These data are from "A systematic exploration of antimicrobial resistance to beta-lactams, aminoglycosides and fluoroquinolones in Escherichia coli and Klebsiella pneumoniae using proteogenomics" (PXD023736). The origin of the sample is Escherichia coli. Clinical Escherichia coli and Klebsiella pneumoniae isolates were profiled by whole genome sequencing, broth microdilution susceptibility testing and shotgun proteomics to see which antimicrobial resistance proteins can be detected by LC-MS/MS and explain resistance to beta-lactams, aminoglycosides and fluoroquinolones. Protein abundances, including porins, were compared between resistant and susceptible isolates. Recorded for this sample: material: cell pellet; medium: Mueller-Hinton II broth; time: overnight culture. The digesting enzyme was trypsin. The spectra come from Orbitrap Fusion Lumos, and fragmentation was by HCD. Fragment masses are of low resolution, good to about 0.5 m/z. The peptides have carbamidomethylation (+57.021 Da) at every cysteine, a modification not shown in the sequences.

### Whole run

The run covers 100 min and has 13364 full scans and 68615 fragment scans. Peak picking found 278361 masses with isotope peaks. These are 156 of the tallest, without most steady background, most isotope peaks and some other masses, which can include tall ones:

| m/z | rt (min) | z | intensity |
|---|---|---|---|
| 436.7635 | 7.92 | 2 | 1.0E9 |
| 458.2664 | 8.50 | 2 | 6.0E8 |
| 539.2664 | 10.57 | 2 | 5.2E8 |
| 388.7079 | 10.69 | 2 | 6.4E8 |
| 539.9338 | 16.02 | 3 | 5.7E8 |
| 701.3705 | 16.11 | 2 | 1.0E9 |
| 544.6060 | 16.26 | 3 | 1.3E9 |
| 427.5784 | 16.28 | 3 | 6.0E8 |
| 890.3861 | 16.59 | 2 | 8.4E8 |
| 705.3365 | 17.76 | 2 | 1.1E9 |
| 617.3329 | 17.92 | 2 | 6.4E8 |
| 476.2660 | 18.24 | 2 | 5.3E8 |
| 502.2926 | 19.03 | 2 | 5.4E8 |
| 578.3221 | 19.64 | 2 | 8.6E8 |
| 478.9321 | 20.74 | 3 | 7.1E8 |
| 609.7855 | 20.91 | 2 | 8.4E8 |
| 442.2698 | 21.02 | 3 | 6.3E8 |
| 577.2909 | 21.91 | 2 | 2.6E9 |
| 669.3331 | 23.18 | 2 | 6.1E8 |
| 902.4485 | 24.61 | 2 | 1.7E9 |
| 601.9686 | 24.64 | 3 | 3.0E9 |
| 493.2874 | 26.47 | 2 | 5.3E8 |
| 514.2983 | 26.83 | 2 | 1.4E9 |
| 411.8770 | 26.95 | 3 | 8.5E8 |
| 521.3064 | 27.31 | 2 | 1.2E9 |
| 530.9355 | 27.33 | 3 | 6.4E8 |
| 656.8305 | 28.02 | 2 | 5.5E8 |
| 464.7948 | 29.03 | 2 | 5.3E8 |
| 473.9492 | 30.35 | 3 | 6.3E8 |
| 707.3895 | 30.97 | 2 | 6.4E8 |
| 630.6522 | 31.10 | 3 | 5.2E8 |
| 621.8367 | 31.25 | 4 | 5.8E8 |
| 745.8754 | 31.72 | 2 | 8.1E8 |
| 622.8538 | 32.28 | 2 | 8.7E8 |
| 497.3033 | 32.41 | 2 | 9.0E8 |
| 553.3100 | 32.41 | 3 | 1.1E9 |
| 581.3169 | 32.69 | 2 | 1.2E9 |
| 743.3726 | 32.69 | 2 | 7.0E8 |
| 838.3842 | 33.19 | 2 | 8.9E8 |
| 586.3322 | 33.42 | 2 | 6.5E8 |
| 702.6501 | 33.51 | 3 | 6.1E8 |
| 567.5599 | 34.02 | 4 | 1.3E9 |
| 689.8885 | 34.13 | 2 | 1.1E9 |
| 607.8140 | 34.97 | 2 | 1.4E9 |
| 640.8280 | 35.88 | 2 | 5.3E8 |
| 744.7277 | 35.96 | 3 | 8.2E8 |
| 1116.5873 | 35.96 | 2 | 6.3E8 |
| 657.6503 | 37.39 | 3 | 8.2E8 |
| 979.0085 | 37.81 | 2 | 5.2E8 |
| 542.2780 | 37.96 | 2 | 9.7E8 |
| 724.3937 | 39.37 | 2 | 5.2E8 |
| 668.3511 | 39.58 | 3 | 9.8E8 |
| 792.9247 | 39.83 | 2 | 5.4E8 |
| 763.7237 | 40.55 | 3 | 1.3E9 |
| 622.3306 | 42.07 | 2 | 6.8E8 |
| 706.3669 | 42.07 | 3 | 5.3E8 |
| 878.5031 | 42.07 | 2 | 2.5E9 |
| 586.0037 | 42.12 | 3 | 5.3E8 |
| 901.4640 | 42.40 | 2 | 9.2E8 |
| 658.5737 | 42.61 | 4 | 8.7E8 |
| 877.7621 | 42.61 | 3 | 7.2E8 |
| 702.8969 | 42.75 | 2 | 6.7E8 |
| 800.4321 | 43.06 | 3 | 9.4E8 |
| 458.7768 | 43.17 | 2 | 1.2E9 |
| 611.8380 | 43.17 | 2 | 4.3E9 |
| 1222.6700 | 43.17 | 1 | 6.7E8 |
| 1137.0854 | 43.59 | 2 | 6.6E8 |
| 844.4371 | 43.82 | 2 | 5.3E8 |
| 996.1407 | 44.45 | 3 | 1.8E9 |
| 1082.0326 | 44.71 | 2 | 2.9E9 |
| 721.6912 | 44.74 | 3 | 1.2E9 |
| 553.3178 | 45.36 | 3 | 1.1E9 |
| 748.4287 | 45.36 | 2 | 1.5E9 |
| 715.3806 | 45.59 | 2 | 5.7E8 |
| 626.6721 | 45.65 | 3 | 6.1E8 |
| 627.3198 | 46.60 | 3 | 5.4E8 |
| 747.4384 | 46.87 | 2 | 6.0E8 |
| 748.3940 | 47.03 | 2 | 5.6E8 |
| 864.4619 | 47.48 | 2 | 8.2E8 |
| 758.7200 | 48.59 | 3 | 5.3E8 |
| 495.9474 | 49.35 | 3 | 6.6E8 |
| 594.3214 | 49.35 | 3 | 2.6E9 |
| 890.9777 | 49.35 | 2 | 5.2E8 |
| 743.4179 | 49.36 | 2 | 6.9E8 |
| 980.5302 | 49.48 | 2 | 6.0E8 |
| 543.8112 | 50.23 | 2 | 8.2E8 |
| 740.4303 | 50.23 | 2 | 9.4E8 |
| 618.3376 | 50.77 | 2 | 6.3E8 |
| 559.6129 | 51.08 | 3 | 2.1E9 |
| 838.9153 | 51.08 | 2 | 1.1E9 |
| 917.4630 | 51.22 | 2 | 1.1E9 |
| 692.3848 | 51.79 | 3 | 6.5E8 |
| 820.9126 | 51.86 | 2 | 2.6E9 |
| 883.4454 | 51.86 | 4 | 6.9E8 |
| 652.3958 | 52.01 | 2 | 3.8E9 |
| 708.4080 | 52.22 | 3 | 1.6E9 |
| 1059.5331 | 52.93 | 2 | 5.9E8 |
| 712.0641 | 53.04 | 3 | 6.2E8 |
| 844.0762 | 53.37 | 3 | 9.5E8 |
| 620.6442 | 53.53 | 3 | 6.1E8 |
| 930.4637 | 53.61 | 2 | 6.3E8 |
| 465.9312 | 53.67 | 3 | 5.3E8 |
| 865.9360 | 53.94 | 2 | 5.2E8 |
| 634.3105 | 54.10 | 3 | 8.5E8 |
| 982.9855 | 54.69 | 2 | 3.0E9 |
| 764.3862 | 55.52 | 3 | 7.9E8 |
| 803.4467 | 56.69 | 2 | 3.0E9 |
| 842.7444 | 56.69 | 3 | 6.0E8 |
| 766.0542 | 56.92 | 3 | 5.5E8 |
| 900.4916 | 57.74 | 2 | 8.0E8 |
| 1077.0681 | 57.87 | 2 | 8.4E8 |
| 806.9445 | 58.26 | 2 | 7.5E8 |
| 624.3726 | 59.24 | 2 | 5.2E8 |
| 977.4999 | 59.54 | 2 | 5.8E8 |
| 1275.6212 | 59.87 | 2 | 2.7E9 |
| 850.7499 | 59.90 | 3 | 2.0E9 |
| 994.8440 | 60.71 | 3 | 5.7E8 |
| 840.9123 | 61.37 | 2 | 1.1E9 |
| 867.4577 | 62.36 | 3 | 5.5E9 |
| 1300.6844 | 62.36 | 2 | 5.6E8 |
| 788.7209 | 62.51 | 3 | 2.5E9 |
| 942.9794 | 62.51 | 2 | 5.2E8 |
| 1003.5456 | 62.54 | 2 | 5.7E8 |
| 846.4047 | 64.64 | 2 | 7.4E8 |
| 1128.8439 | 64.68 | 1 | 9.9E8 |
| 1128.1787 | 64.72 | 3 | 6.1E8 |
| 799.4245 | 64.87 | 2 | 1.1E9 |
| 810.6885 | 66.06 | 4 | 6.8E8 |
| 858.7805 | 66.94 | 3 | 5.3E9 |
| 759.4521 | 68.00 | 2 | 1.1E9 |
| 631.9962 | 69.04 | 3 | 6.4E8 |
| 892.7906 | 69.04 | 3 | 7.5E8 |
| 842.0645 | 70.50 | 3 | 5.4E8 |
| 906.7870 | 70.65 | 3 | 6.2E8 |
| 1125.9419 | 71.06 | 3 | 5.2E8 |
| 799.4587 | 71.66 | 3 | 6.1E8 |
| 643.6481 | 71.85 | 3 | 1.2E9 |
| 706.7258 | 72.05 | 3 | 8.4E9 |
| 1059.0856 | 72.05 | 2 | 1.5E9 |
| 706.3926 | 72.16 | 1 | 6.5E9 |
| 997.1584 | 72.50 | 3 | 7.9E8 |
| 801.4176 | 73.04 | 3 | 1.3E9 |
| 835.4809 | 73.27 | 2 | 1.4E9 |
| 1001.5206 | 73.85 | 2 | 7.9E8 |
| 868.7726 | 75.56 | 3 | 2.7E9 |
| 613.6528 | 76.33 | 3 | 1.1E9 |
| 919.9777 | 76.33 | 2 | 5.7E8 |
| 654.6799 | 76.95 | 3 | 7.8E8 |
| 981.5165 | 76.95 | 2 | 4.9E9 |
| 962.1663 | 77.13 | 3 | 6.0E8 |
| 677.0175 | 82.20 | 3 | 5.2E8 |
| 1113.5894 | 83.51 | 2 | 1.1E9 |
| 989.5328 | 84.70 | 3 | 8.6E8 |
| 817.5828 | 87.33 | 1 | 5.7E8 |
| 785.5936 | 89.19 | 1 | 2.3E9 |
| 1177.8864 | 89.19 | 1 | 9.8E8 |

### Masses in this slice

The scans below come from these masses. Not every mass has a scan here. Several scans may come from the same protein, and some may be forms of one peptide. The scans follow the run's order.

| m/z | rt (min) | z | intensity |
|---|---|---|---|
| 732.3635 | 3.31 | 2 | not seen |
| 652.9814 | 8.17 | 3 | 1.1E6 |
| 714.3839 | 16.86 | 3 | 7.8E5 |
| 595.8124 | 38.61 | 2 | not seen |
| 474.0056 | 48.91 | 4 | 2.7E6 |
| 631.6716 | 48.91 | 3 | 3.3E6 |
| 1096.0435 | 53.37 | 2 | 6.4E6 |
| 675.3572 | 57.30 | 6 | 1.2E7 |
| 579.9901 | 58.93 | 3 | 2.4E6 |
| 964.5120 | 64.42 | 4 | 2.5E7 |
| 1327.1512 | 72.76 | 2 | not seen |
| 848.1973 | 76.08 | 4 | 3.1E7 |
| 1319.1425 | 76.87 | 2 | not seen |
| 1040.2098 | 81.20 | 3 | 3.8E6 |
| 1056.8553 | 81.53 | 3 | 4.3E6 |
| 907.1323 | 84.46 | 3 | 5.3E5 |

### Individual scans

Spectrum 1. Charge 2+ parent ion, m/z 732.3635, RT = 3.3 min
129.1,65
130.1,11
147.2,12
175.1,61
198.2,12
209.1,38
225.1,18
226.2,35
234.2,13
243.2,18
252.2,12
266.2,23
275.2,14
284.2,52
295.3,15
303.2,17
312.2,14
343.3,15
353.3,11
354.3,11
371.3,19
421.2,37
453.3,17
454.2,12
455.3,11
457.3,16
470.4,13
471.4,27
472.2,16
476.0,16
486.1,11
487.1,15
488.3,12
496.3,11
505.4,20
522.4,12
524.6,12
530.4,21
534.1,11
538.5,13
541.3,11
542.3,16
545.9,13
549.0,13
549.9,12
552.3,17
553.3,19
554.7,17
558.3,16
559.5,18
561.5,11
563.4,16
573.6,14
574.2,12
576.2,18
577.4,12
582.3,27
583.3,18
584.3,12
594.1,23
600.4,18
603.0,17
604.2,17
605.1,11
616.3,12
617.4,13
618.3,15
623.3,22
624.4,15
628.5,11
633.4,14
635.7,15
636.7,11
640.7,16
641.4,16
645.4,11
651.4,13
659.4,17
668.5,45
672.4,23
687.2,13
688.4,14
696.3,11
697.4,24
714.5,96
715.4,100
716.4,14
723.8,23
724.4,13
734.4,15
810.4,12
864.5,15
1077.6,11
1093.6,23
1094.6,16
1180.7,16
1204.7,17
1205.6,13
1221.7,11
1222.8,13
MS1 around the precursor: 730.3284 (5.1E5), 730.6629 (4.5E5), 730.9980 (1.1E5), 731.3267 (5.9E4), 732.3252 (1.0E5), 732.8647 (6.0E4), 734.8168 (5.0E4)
Fragment ions: 147.2 = y1 +K; 284.2 = y2 +H; 421.2 = y3 +H; 552.3 = y4 +M; 623.3 = y5 +A; 864.5 = y7 +LQ; 1093.6 = y9 +ND; 1221.7 = y10 +Q; 243.2 = b2 +NK; 371.3 = b3 +Q; 600.4 = b5 +ND; 129.1 = y1-H2O; 266.2 = y2-H2O; 225.1 = b2-H2O; 226.2 = b2-NH3; 353.3 = b3-H2O; 354.3 = b3-NH3; 582.3 = b5-H2O; 696.3 = b6-NH3; 343.3 = a3; 457.3 = a4; 1094.6 = y9 isotope
ID: NKQNDLQAMHHK
Probability: 0.99
Runners-up: none

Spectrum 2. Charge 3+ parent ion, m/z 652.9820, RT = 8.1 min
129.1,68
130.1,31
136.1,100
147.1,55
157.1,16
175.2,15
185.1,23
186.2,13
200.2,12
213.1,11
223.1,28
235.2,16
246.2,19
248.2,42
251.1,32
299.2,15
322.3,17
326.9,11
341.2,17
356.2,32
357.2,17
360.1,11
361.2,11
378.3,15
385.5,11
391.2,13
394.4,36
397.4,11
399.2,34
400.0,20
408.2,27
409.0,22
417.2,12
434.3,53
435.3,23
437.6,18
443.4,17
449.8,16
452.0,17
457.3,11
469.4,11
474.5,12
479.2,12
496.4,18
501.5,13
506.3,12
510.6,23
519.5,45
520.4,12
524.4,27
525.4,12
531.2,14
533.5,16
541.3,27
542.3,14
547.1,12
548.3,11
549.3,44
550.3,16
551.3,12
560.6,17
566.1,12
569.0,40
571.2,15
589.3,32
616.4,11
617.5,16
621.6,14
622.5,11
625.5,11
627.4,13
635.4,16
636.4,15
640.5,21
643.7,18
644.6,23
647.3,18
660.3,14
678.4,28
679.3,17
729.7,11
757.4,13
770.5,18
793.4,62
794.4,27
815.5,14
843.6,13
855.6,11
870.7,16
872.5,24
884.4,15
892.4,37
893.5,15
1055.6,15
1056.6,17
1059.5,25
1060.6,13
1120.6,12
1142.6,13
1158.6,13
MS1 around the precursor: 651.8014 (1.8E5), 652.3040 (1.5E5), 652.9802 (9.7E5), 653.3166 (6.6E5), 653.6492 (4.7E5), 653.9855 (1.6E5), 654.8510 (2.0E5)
Fragment ions: 147.1 = y1 +K; 248.2 = y2 +T; 434.3 = y4 +GE; 549.3 = y5 +N(+0.98); 678.4 = y6 +E; 793.4 = y7 +D; 397.4 = y7++; 892.4 = y8 +V; 1142.6 = y10 +SY; 200.2 = b2 +AQ; 356.2 = b3 +R; 524.4 = b5 +PA; 326.9 = b6++ +K; 815.5 = b7 +Y; 452.0 = b8++ +S; 533.5 = b9++ +Y; 640.5 = b11++ +VD; 855.6 = b15++; 129.1 = y1-H2O; 417.2 = y4-NH3; 531.2 = y5-H2O; 660.3 = y6-H2O; 519.5 = y9-H2O++; 506.3 = b5-H2O; 635.4 = b6-NH3; 647.3 = prec-H2O+++; 136.1 = immonium Y; 525.4 = b5 isotope; 550.3 = y5 isotope; 794.4 = y7 isotope; 893.5 = y8 isotope
ID: AQRPAKYSYVDEN(+0.98)GETK
Probability: 0.90
Runners-up: none

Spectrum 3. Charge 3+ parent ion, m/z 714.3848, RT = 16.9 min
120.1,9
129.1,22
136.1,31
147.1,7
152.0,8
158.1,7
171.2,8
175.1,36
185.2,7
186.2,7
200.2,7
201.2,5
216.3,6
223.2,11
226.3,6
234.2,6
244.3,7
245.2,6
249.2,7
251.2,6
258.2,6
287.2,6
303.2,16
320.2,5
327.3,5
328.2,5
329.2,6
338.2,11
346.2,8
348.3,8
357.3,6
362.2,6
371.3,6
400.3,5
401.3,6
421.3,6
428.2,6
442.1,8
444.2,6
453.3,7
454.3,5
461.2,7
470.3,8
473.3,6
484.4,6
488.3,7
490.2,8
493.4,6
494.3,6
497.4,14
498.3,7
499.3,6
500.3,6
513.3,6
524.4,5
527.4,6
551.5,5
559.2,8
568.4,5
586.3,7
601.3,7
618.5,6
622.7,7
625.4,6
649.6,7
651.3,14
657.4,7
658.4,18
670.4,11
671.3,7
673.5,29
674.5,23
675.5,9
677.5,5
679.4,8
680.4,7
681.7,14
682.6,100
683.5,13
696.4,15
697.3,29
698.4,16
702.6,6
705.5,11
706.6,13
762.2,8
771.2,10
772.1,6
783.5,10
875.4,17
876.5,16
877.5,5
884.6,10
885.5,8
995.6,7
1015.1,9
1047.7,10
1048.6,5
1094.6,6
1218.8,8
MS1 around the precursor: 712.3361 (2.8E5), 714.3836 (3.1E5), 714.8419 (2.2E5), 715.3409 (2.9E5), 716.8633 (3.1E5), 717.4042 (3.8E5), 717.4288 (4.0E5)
Fragment ions: 147.1 = y1 +K; 244.3 = y2 +P; 400.3 = y3 +R; 497.4 = y4 +P; 625.4 = y5 +K; 682.6 = y6 +G; 783.5 = y7 +T; 884.6 = y8 +T; 1047.7 = y9 +Y; 702.6 = y13++; 771.2 = y14++ +H; 171.2 = b2 +IG; 488.3 = b5 +DSD; 601.3 = b6 +I; 995.6 = b10; 1094.6 = b11 +V; 129.1 = y1-H2O; 470.3 = b5-H2O; 258.2 = a3; 136.1 = immonium Y; 683.5 = y6 isotope; 1048.6 = y9 isotope
ID: IGDSDIHGSLVYTTGKPRPK
Probability: 0.99
Runners-up: none

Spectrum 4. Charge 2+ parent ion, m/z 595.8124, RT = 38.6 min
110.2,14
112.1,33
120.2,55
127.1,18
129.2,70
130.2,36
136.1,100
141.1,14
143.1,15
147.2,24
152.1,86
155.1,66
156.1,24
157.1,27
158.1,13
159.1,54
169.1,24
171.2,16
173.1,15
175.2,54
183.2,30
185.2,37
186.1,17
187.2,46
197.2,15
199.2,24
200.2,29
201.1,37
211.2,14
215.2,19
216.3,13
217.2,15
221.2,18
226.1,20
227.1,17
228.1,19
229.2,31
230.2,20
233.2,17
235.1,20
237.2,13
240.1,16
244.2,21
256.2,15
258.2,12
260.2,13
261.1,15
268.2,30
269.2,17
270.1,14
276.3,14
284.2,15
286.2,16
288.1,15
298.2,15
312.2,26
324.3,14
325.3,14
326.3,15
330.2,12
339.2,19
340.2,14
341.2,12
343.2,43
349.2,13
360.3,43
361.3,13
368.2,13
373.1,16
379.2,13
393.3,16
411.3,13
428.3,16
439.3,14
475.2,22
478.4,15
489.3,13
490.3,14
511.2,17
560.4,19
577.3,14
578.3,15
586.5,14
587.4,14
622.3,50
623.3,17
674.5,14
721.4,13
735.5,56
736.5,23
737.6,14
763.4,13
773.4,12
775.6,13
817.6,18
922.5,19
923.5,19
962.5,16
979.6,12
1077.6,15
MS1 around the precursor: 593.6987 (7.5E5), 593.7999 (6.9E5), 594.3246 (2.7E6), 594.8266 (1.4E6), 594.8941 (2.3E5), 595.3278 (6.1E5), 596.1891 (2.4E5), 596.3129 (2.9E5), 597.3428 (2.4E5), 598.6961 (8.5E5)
Fragment ions: 175.2 = y1 +R; 360.3 = y3 +QG; 475.2 = y4 +D; 622.3 = y5 +F; 735.5 = y6 +L; 962.5 = y8 +NI; 1077.6 = y9 +D; 229.2 = b2 +LD; 343.2 = b3 +N; 215.2 = y2-NH3; 211.2 = b2-H2O; 326.3 = b3-NH3; 439.3 = b4-NH3; 201.1 = a2; 428.3 = a4; 120.2 = immonium F; 361.3 = y3 isotope; 623.3 = y5 isotope; 736.5 = y6 isotope
ID: LDNILFDQGR
Probability: 0.99
Runners-up: none

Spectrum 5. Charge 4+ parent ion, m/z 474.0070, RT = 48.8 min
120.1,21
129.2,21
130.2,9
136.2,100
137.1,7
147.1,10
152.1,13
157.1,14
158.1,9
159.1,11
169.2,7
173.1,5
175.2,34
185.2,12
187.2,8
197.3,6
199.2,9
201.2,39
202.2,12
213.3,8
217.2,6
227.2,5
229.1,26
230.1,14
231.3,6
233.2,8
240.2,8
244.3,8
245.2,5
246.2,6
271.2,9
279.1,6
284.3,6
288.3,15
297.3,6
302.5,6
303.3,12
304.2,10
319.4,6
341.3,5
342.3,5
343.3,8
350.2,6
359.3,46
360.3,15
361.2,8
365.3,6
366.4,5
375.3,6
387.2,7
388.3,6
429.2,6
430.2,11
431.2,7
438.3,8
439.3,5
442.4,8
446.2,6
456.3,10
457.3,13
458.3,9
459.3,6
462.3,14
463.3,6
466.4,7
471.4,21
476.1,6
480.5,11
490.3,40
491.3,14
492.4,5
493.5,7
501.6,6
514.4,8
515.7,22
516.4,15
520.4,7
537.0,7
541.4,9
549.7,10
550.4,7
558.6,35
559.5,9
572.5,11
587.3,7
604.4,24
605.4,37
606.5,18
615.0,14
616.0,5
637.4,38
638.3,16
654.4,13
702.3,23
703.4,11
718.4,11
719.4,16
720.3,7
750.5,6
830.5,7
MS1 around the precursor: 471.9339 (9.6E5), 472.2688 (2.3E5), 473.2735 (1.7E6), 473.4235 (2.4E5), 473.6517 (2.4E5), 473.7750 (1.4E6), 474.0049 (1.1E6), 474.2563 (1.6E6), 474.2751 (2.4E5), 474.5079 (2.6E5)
Fragment ions: 175.2 = y1 +R; 288.3 = y2 +L; 359.3 = y3 +A; 637.4 = y5 +YD; 750.5 = y6 +L; 490.3 = b3 +RFW; 587.3 = b4 +P; 702.3 = b5 +D; 830.5 = b6 +K; 480.5 = b7++ +E; 572.5 = b9++ +AI; 157.1 = y1-H2O; 271.2 = y2-NH3; 341.3 = y3-H2O; 342.3 = y3-NH3; 456.3 = y4-H2O; 457.3 = y4-NH3; 471.4 = b7-H2O++; 129.2 = a1; 462.3 = a3; 120.1 = immonium F; 136.2 = immonium Y; 159.1 = immonium W; 360.3 = y3 isotope; 491.3 = b3 isotope; 638.3 = y5 isotope; 703.4 = b5 isotope
ID: RFWPDKEAILYDALR
Probability: 0.99
Runners-up: none

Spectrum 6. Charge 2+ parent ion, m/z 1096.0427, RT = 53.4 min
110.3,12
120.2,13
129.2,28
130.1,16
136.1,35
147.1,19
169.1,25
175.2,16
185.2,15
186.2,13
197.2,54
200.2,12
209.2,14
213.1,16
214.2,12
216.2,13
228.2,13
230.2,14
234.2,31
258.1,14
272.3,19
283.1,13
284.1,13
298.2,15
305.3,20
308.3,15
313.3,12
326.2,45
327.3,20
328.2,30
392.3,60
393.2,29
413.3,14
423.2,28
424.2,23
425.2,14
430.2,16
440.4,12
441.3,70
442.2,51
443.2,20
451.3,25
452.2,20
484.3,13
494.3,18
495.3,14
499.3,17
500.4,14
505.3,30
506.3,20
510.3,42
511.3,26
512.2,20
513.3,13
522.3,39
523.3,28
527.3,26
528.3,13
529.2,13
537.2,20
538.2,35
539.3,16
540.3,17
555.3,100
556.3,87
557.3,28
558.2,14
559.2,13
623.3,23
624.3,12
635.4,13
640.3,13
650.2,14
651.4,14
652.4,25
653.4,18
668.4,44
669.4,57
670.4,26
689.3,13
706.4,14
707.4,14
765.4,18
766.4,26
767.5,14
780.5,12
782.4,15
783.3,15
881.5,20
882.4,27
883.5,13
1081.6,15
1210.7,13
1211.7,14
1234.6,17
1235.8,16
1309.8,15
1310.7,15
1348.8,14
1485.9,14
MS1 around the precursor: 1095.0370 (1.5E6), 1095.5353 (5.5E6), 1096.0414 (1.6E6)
Fragment ions: no ion series assigned
ID: unidentified

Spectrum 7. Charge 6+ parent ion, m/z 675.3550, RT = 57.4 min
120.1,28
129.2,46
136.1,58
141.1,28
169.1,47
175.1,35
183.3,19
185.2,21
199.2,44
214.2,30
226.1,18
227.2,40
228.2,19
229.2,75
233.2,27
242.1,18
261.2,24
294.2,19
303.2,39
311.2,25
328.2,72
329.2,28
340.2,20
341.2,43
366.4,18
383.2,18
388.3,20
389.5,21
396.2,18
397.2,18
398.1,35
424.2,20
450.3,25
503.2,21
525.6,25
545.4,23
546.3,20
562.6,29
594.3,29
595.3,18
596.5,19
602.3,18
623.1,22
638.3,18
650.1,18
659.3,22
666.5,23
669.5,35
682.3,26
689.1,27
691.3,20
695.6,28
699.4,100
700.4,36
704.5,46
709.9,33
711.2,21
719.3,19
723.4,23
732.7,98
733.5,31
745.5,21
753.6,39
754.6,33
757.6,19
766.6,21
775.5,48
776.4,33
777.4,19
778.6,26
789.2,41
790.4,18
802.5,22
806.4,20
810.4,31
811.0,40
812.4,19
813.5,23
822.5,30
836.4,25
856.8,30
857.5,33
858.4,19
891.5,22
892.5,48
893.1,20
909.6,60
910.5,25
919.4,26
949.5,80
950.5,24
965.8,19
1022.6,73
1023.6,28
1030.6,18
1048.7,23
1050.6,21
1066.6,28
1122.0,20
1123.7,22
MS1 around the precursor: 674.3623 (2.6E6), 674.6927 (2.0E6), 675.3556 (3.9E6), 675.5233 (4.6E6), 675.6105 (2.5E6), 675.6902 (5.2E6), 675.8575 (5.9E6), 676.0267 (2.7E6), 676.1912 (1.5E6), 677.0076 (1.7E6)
Fragment ions: 175.1 = y1 +R; 303.2 = y2 +Q; 503.2 = y4 +AE; 602.3 = y5 +V; 699.4 = y6 +P; 812.4 = y7 +L; 949.5 = y8 +H; 1050.6 = y9 +T; 704.5 = y12++ +YGH; 261.2 = b2 +LF; 669.5 = b6; 806.4 = b7 +H; 919.4 = b8 +L; 1066.6 = b9 +F; 1123.7 = b10 +G; 732.7 = b13++ +PEN; 789.2 = b14++ +L; 682.3 = y6-NH3; 233.2 = a2; 891.5 = a8; 594.3 = b5-H2O or y10++; 810.4 = b22+++ or y14++; 120.1 = immonium F; 136.1 = immonium Y; 700.4 = y6 isotope; 950.5 = y8 isotope
ID: LFLTHGHLFGPENLPALNQNDVLVYGHTHLPVAEQR
Probability: 0.99
Runners-up: none

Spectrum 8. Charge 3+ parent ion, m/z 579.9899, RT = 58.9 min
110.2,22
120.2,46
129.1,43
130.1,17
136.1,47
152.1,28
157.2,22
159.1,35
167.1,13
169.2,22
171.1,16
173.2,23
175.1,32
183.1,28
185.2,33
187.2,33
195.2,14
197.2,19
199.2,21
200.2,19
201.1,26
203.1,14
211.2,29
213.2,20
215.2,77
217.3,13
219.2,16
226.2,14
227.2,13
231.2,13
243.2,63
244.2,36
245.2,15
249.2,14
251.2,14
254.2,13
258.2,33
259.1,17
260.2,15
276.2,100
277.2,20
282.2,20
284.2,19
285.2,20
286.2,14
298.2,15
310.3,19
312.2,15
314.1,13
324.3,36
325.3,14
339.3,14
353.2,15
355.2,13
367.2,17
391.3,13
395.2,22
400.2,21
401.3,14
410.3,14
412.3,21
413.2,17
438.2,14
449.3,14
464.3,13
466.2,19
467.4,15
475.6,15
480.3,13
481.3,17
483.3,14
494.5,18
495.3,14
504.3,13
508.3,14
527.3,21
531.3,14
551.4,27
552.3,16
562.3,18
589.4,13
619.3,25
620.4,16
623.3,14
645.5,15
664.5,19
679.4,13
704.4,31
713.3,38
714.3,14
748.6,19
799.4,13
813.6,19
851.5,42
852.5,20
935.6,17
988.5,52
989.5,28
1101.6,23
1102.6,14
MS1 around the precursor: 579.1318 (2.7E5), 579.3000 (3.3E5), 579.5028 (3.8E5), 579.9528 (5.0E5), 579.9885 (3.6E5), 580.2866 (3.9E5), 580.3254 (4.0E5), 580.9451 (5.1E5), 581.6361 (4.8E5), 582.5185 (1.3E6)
Fragment ions: 175.1 = y1 +R; 276.2 = y2 +T; 391.3 = y3 +D; 504.3 = y4 +L; 704.4 = y6 +AE; 851.5 = y7 +F; 988.5 = y8 +H; 1101.6 = y9 +L; 551.4 = y9++; 664.5 = y11++ +LL; 713.3 = y12++ +P; 748.6 = y13++ +A; 243.2 = b2 +IE; 314.1 = b3 +A; 157.2 = y1-H2O; 258.2 = y2-H2O; 215.2 = a2; 110.2 = immonium H; 120.2 = immonium F; 852.5 = y7 isotope; 989.5 = y8 isotope; 1102.6 = y9 isotope
ID: IEAPLLLHFAELDTR
Probability: 0.99
Runners-up: none

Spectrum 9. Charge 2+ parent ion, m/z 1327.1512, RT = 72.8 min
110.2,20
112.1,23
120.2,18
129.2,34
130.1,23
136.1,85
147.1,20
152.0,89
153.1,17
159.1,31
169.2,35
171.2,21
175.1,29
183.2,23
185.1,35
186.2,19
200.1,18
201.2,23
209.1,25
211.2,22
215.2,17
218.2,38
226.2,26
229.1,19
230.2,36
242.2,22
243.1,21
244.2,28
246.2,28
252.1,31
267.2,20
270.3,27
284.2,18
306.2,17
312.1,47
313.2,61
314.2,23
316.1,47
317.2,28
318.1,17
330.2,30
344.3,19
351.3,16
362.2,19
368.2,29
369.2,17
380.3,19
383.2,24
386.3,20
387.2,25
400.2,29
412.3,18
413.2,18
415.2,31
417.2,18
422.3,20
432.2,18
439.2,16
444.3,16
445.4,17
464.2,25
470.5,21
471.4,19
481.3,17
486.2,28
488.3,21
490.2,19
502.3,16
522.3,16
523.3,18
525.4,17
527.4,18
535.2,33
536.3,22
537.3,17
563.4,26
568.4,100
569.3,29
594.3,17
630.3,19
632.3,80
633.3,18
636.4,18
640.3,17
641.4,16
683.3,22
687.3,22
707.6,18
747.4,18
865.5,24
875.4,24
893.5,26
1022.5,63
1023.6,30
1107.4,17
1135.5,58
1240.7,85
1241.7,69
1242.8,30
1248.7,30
Fragment ions: 147.1 = y1 +K; 218.2 = y2 +A; 317.2 = y3 +V; 464.2 = y4 +M(+15.99); 535.2 = y5 +A; 632.3 = y6 +P; 747.4 = y7 +D; 159.1 = b2 +SA; 230.2 = b3 +A; 893.5 = b8; 1022.5 = b9 +E; 1135.5 = b10 +L; 1248.7 = b11 +L; 129.2 = y1-H2O; 490.2 = b5-H2O; 875.4 = b8-H2O; 865.5 = a8; 110.2 = immonium H; 120.2 = immonium F; 136.1 = immonium Y; 633.3 = y6 isotope; 1023.6 = b9 isotope
ID: SAAYDFTHELLTTLEVDDPAM(+15.99)VAK
Probability: 0.90
Runners-up: none

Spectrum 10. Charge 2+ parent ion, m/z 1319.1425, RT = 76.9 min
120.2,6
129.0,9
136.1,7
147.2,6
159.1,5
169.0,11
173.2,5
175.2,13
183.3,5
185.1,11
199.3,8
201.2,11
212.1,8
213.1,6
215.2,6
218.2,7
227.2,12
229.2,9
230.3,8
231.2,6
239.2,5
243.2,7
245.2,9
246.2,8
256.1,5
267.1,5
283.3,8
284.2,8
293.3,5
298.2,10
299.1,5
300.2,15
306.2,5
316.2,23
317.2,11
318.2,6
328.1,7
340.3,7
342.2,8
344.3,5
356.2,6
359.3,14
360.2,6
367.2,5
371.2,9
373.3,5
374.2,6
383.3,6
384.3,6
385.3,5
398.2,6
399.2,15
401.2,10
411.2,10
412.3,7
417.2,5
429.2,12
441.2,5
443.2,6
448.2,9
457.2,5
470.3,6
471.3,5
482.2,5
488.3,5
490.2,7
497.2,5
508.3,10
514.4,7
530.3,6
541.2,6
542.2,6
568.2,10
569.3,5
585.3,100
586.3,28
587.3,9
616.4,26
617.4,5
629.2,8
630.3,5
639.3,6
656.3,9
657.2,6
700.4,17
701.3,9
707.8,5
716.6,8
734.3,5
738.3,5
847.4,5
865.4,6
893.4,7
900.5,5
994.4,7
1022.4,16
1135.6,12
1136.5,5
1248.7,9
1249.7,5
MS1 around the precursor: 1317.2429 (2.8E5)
Against scan 9, this peptide measures about 16.02 Da lighter. The peaks in common include scan 9's b2, b8, b9, b10, b11, y1 and y2. Moved by the same mass: scan 9's y4 to 448.2, y6 to 616.4.
Fragment ions: 147.2 = y1 +K; 218.2 = y2 +A; 448.2 = y4 +MV; 616.4 = y6 +PA; 159.1 = b2 +SA; 508.3 = b5 +AYD; 893.4 = b8 +FTH; 1022.4 = b9 +E; 1135.6 = b10 +L; 1248.7 = b11 +L; 129.0 = y1-H2O; 201.2 = y2-NH3; 300.2 = y3-NH3; 212.1 = b3-H2O; 490.2 = b5-H2O; 738.3 = b7-H2O; 865.4 = a8; 994.4 = a9; 120.2 = immonium F; 136.1 = immonium Y; 617.4 = y6 isotope; 1136.5 = b10 isotope; 1249.7 = b11 isotope
ID: SAAYDFTHELLTTLEVDDPAMVAK
Probability: 0.99
Runners-up: none

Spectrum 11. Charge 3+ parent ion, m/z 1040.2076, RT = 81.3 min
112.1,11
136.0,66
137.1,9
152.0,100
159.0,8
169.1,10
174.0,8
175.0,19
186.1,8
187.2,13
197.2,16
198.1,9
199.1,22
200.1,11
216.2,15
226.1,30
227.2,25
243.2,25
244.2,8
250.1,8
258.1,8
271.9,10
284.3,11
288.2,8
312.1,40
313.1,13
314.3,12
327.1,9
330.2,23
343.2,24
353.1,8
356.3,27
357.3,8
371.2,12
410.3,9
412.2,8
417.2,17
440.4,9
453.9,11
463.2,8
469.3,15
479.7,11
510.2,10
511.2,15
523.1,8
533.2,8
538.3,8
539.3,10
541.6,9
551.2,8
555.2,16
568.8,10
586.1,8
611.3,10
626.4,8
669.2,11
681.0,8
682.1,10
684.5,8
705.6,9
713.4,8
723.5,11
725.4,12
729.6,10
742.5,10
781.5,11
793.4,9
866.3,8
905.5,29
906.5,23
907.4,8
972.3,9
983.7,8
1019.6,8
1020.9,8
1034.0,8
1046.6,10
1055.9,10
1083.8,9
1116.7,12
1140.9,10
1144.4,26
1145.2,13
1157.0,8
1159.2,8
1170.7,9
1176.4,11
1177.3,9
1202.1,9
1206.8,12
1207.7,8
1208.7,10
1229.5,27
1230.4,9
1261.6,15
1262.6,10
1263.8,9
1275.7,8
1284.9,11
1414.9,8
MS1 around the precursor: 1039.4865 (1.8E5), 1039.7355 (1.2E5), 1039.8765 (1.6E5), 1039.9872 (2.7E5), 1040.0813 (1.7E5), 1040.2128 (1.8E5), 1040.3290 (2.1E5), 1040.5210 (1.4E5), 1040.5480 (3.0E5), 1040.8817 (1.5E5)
Fragment ions: 175.0 = y1 +R; 288.2 = y2 +L; 417.2 = y3 +E; 742.5 = y6 +PLD; 905.5 = y7 +Y; 1275.7 = y10 +RVD; 1083.8 = y18++; 1261.6 = y22++; 356.3 = b3 +LLE; 469.3 = b4 +L; 725.4 = y6-NH3; 199.1 = a2; 626.4 = a6; 136.0 = immonium Y; 357.3 = b3 isotope
ID: LLELQGIAN(+0.98)TTLEM(+15.99)VAERVDYPLDELR
Probability: 0.70
Runners-up: LLELQGIANTTLEM(+15.99)VAERVDYPLDELR with an M+1 precursor (confidence 0.15); other (confidence 0.15)

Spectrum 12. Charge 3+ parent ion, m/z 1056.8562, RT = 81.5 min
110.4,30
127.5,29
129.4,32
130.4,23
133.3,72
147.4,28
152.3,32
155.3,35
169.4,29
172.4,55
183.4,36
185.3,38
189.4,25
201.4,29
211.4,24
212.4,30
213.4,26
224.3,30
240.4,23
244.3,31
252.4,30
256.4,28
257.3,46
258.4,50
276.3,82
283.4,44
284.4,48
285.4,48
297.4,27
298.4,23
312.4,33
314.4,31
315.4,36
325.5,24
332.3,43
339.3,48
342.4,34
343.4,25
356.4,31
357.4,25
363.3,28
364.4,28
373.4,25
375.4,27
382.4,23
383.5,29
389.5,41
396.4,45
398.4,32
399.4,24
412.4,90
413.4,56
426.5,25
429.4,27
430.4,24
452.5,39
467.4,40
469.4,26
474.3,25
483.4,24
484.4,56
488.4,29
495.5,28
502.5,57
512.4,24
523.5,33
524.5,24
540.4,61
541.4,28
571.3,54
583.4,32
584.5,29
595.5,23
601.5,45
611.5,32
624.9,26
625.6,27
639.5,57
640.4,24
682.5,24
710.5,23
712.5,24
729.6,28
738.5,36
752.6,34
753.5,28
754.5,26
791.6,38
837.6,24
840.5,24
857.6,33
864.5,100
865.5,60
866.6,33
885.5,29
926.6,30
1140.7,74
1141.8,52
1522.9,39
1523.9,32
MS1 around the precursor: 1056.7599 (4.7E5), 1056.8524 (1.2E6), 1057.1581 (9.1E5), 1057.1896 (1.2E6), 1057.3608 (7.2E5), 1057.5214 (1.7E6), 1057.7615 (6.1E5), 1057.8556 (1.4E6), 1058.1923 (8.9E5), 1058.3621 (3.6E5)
Fragment ions: 147.4 = y1 +K; 276.3 = y2 +E; 389.5 = y3 +L; 502.5 = y4 +L; 601.5 = y5 +V; 729.6 = y6 +Q; 857.6 = y7 +Q; 1140.7 = y9 +PW; 1522.9 = y13; 172.4 = b2 +GN; 332.3 = b3 +C; 625.6 = b11++; 429.4 = b4-H2O or y7++; 110.4 = immonium H; 1141.8 = y9 isotope; 1523.9 = y13 isotope
ID: GNCDSEVDQMLLHFPITAPWQQVLLEK
Probability: 0.90
Runners-up: none

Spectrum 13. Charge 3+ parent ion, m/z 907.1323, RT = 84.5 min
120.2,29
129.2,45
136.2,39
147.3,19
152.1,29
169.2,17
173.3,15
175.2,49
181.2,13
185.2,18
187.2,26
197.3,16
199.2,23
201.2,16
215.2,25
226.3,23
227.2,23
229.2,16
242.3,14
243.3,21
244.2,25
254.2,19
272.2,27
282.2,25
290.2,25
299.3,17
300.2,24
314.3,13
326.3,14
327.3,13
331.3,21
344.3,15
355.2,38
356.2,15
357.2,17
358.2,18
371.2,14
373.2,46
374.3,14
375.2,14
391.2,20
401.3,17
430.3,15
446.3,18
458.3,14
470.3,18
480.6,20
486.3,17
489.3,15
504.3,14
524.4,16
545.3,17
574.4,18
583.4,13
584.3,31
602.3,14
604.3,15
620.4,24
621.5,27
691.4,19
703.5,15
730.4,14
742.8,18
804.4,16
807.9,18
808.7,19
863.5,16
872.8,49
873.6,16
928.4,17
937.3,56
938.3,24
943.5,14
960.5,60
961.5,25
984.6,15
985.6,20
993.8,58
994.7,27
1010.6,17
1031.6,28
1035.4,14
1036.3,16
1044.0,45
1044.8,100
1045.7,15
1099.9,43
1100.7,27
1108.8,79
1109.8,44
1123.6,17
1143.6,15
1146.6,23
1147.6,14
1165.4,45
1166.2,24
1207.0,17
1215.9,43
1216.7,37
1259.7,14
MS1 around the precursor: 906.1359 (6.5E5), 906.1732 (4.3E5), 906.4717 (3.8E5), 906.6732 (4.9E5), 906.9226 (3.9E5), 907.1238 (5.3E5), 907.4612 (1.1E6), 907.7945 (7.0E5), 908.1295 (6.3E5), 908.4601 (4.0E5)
Fragment ions: 175.2 = y1 +R; 331.3 = y2 +R; 574.4 = y4 +NE; 621.5 = y10++; 742.8 = y12++ +LE; 807.9 = y13++ +M; 872.8 = y14++ +E; 937.3 = y15++ +E; 993.8 = y16++ +L; 1044.0 = y17++ +T; 1108.8 = y18++ +E; 1165.4 = y19++ +L; 1215.9 = y20++ +T; 290.2 = b2 +EC; 391.2 = b3 +T; 504.3 = b4 +L; 373.2 = b3-H2O; 374.3 = b3-H2O isotope
ID: ECTLETLEEMLEKLEVVVNERR
Probability: 0.90
Runners-up: none

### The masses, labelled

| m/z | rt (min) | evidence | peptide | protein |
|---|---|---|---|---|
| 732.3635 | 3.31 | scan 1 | NKQNDLQAMHHK | pyrD |
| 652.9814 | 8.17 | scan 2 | AQRPAKYSYVDEN(+0.98)GETK | hns |
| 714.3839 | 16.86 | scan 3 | IGDSDIHGSLVYTTGKPRPK | yhjG |
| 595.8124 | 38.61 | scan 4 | LDNILFDQGR | yhjG |
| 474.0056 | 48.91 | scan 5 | RFWPDKEAILYDALR | yjdC |
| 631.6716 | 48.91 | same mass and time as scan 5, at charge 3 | RFWPDKEAILYDALR | yjdC |
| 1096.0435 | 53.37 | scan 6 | no label | - |
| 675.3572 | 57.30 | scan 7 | LFLTHGHLFGPENLPALNQNDVLVYGHTHLPVAEQR | yfcE |
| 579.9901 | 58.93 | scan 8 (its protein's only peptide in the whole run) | IEAPLLLHFAELDTR | Dienelactone hydrolase family protein (A0ABF7PLM1) (rests on one peptide) |
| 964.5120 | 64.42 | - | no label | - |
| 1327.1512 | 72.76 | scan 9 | SAAYDFTHELLTTLEVDDPAM(+15.99)VAK | yjdC |
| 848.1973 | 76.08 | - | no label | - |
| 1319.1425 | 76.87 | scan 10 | SAAYDFTHELLTTLEVDDPAMVAK | yjdC |
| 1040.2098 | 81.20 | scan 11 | LLELQGIAN(+0.98)TTLEM(+15.99)VAERVDYPLDELR (uncertain) | yjdC |
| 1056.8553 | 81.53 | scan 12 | GNCDSEVDQMLLHFPITAPWQQVLLEK | yfcE |
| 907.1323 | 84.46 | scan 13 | ECTLETLEEMLEKLEVVVNERR | hns |

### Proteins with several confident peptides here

- Scans 2 and 13: 2 peptides of DNA-binding protein H-NS (hns, P0ACG0). These scans cover residues 20-41 and 91-107 of its 137 residues.
- Scans 3 and 4: 2 peptides of AsmA family protein YhjG (yhjG, P37645). These scans cover residues 163-172 and 332-351 of its 686 residues.
- Scans 5, 9, 10 and 11: 3 peptides of HTH-type transcriptional regulator YjdC (yjdC, P0ACU7). These scans cover residues 13-54 and 123-146 of its 191 residues.
- Scans 7 and 12: 2 peptides of Phosphodiesterase YfcE (yfcE, P67097). These scans cover residues 72-98 and 101-136 of its 184 residues.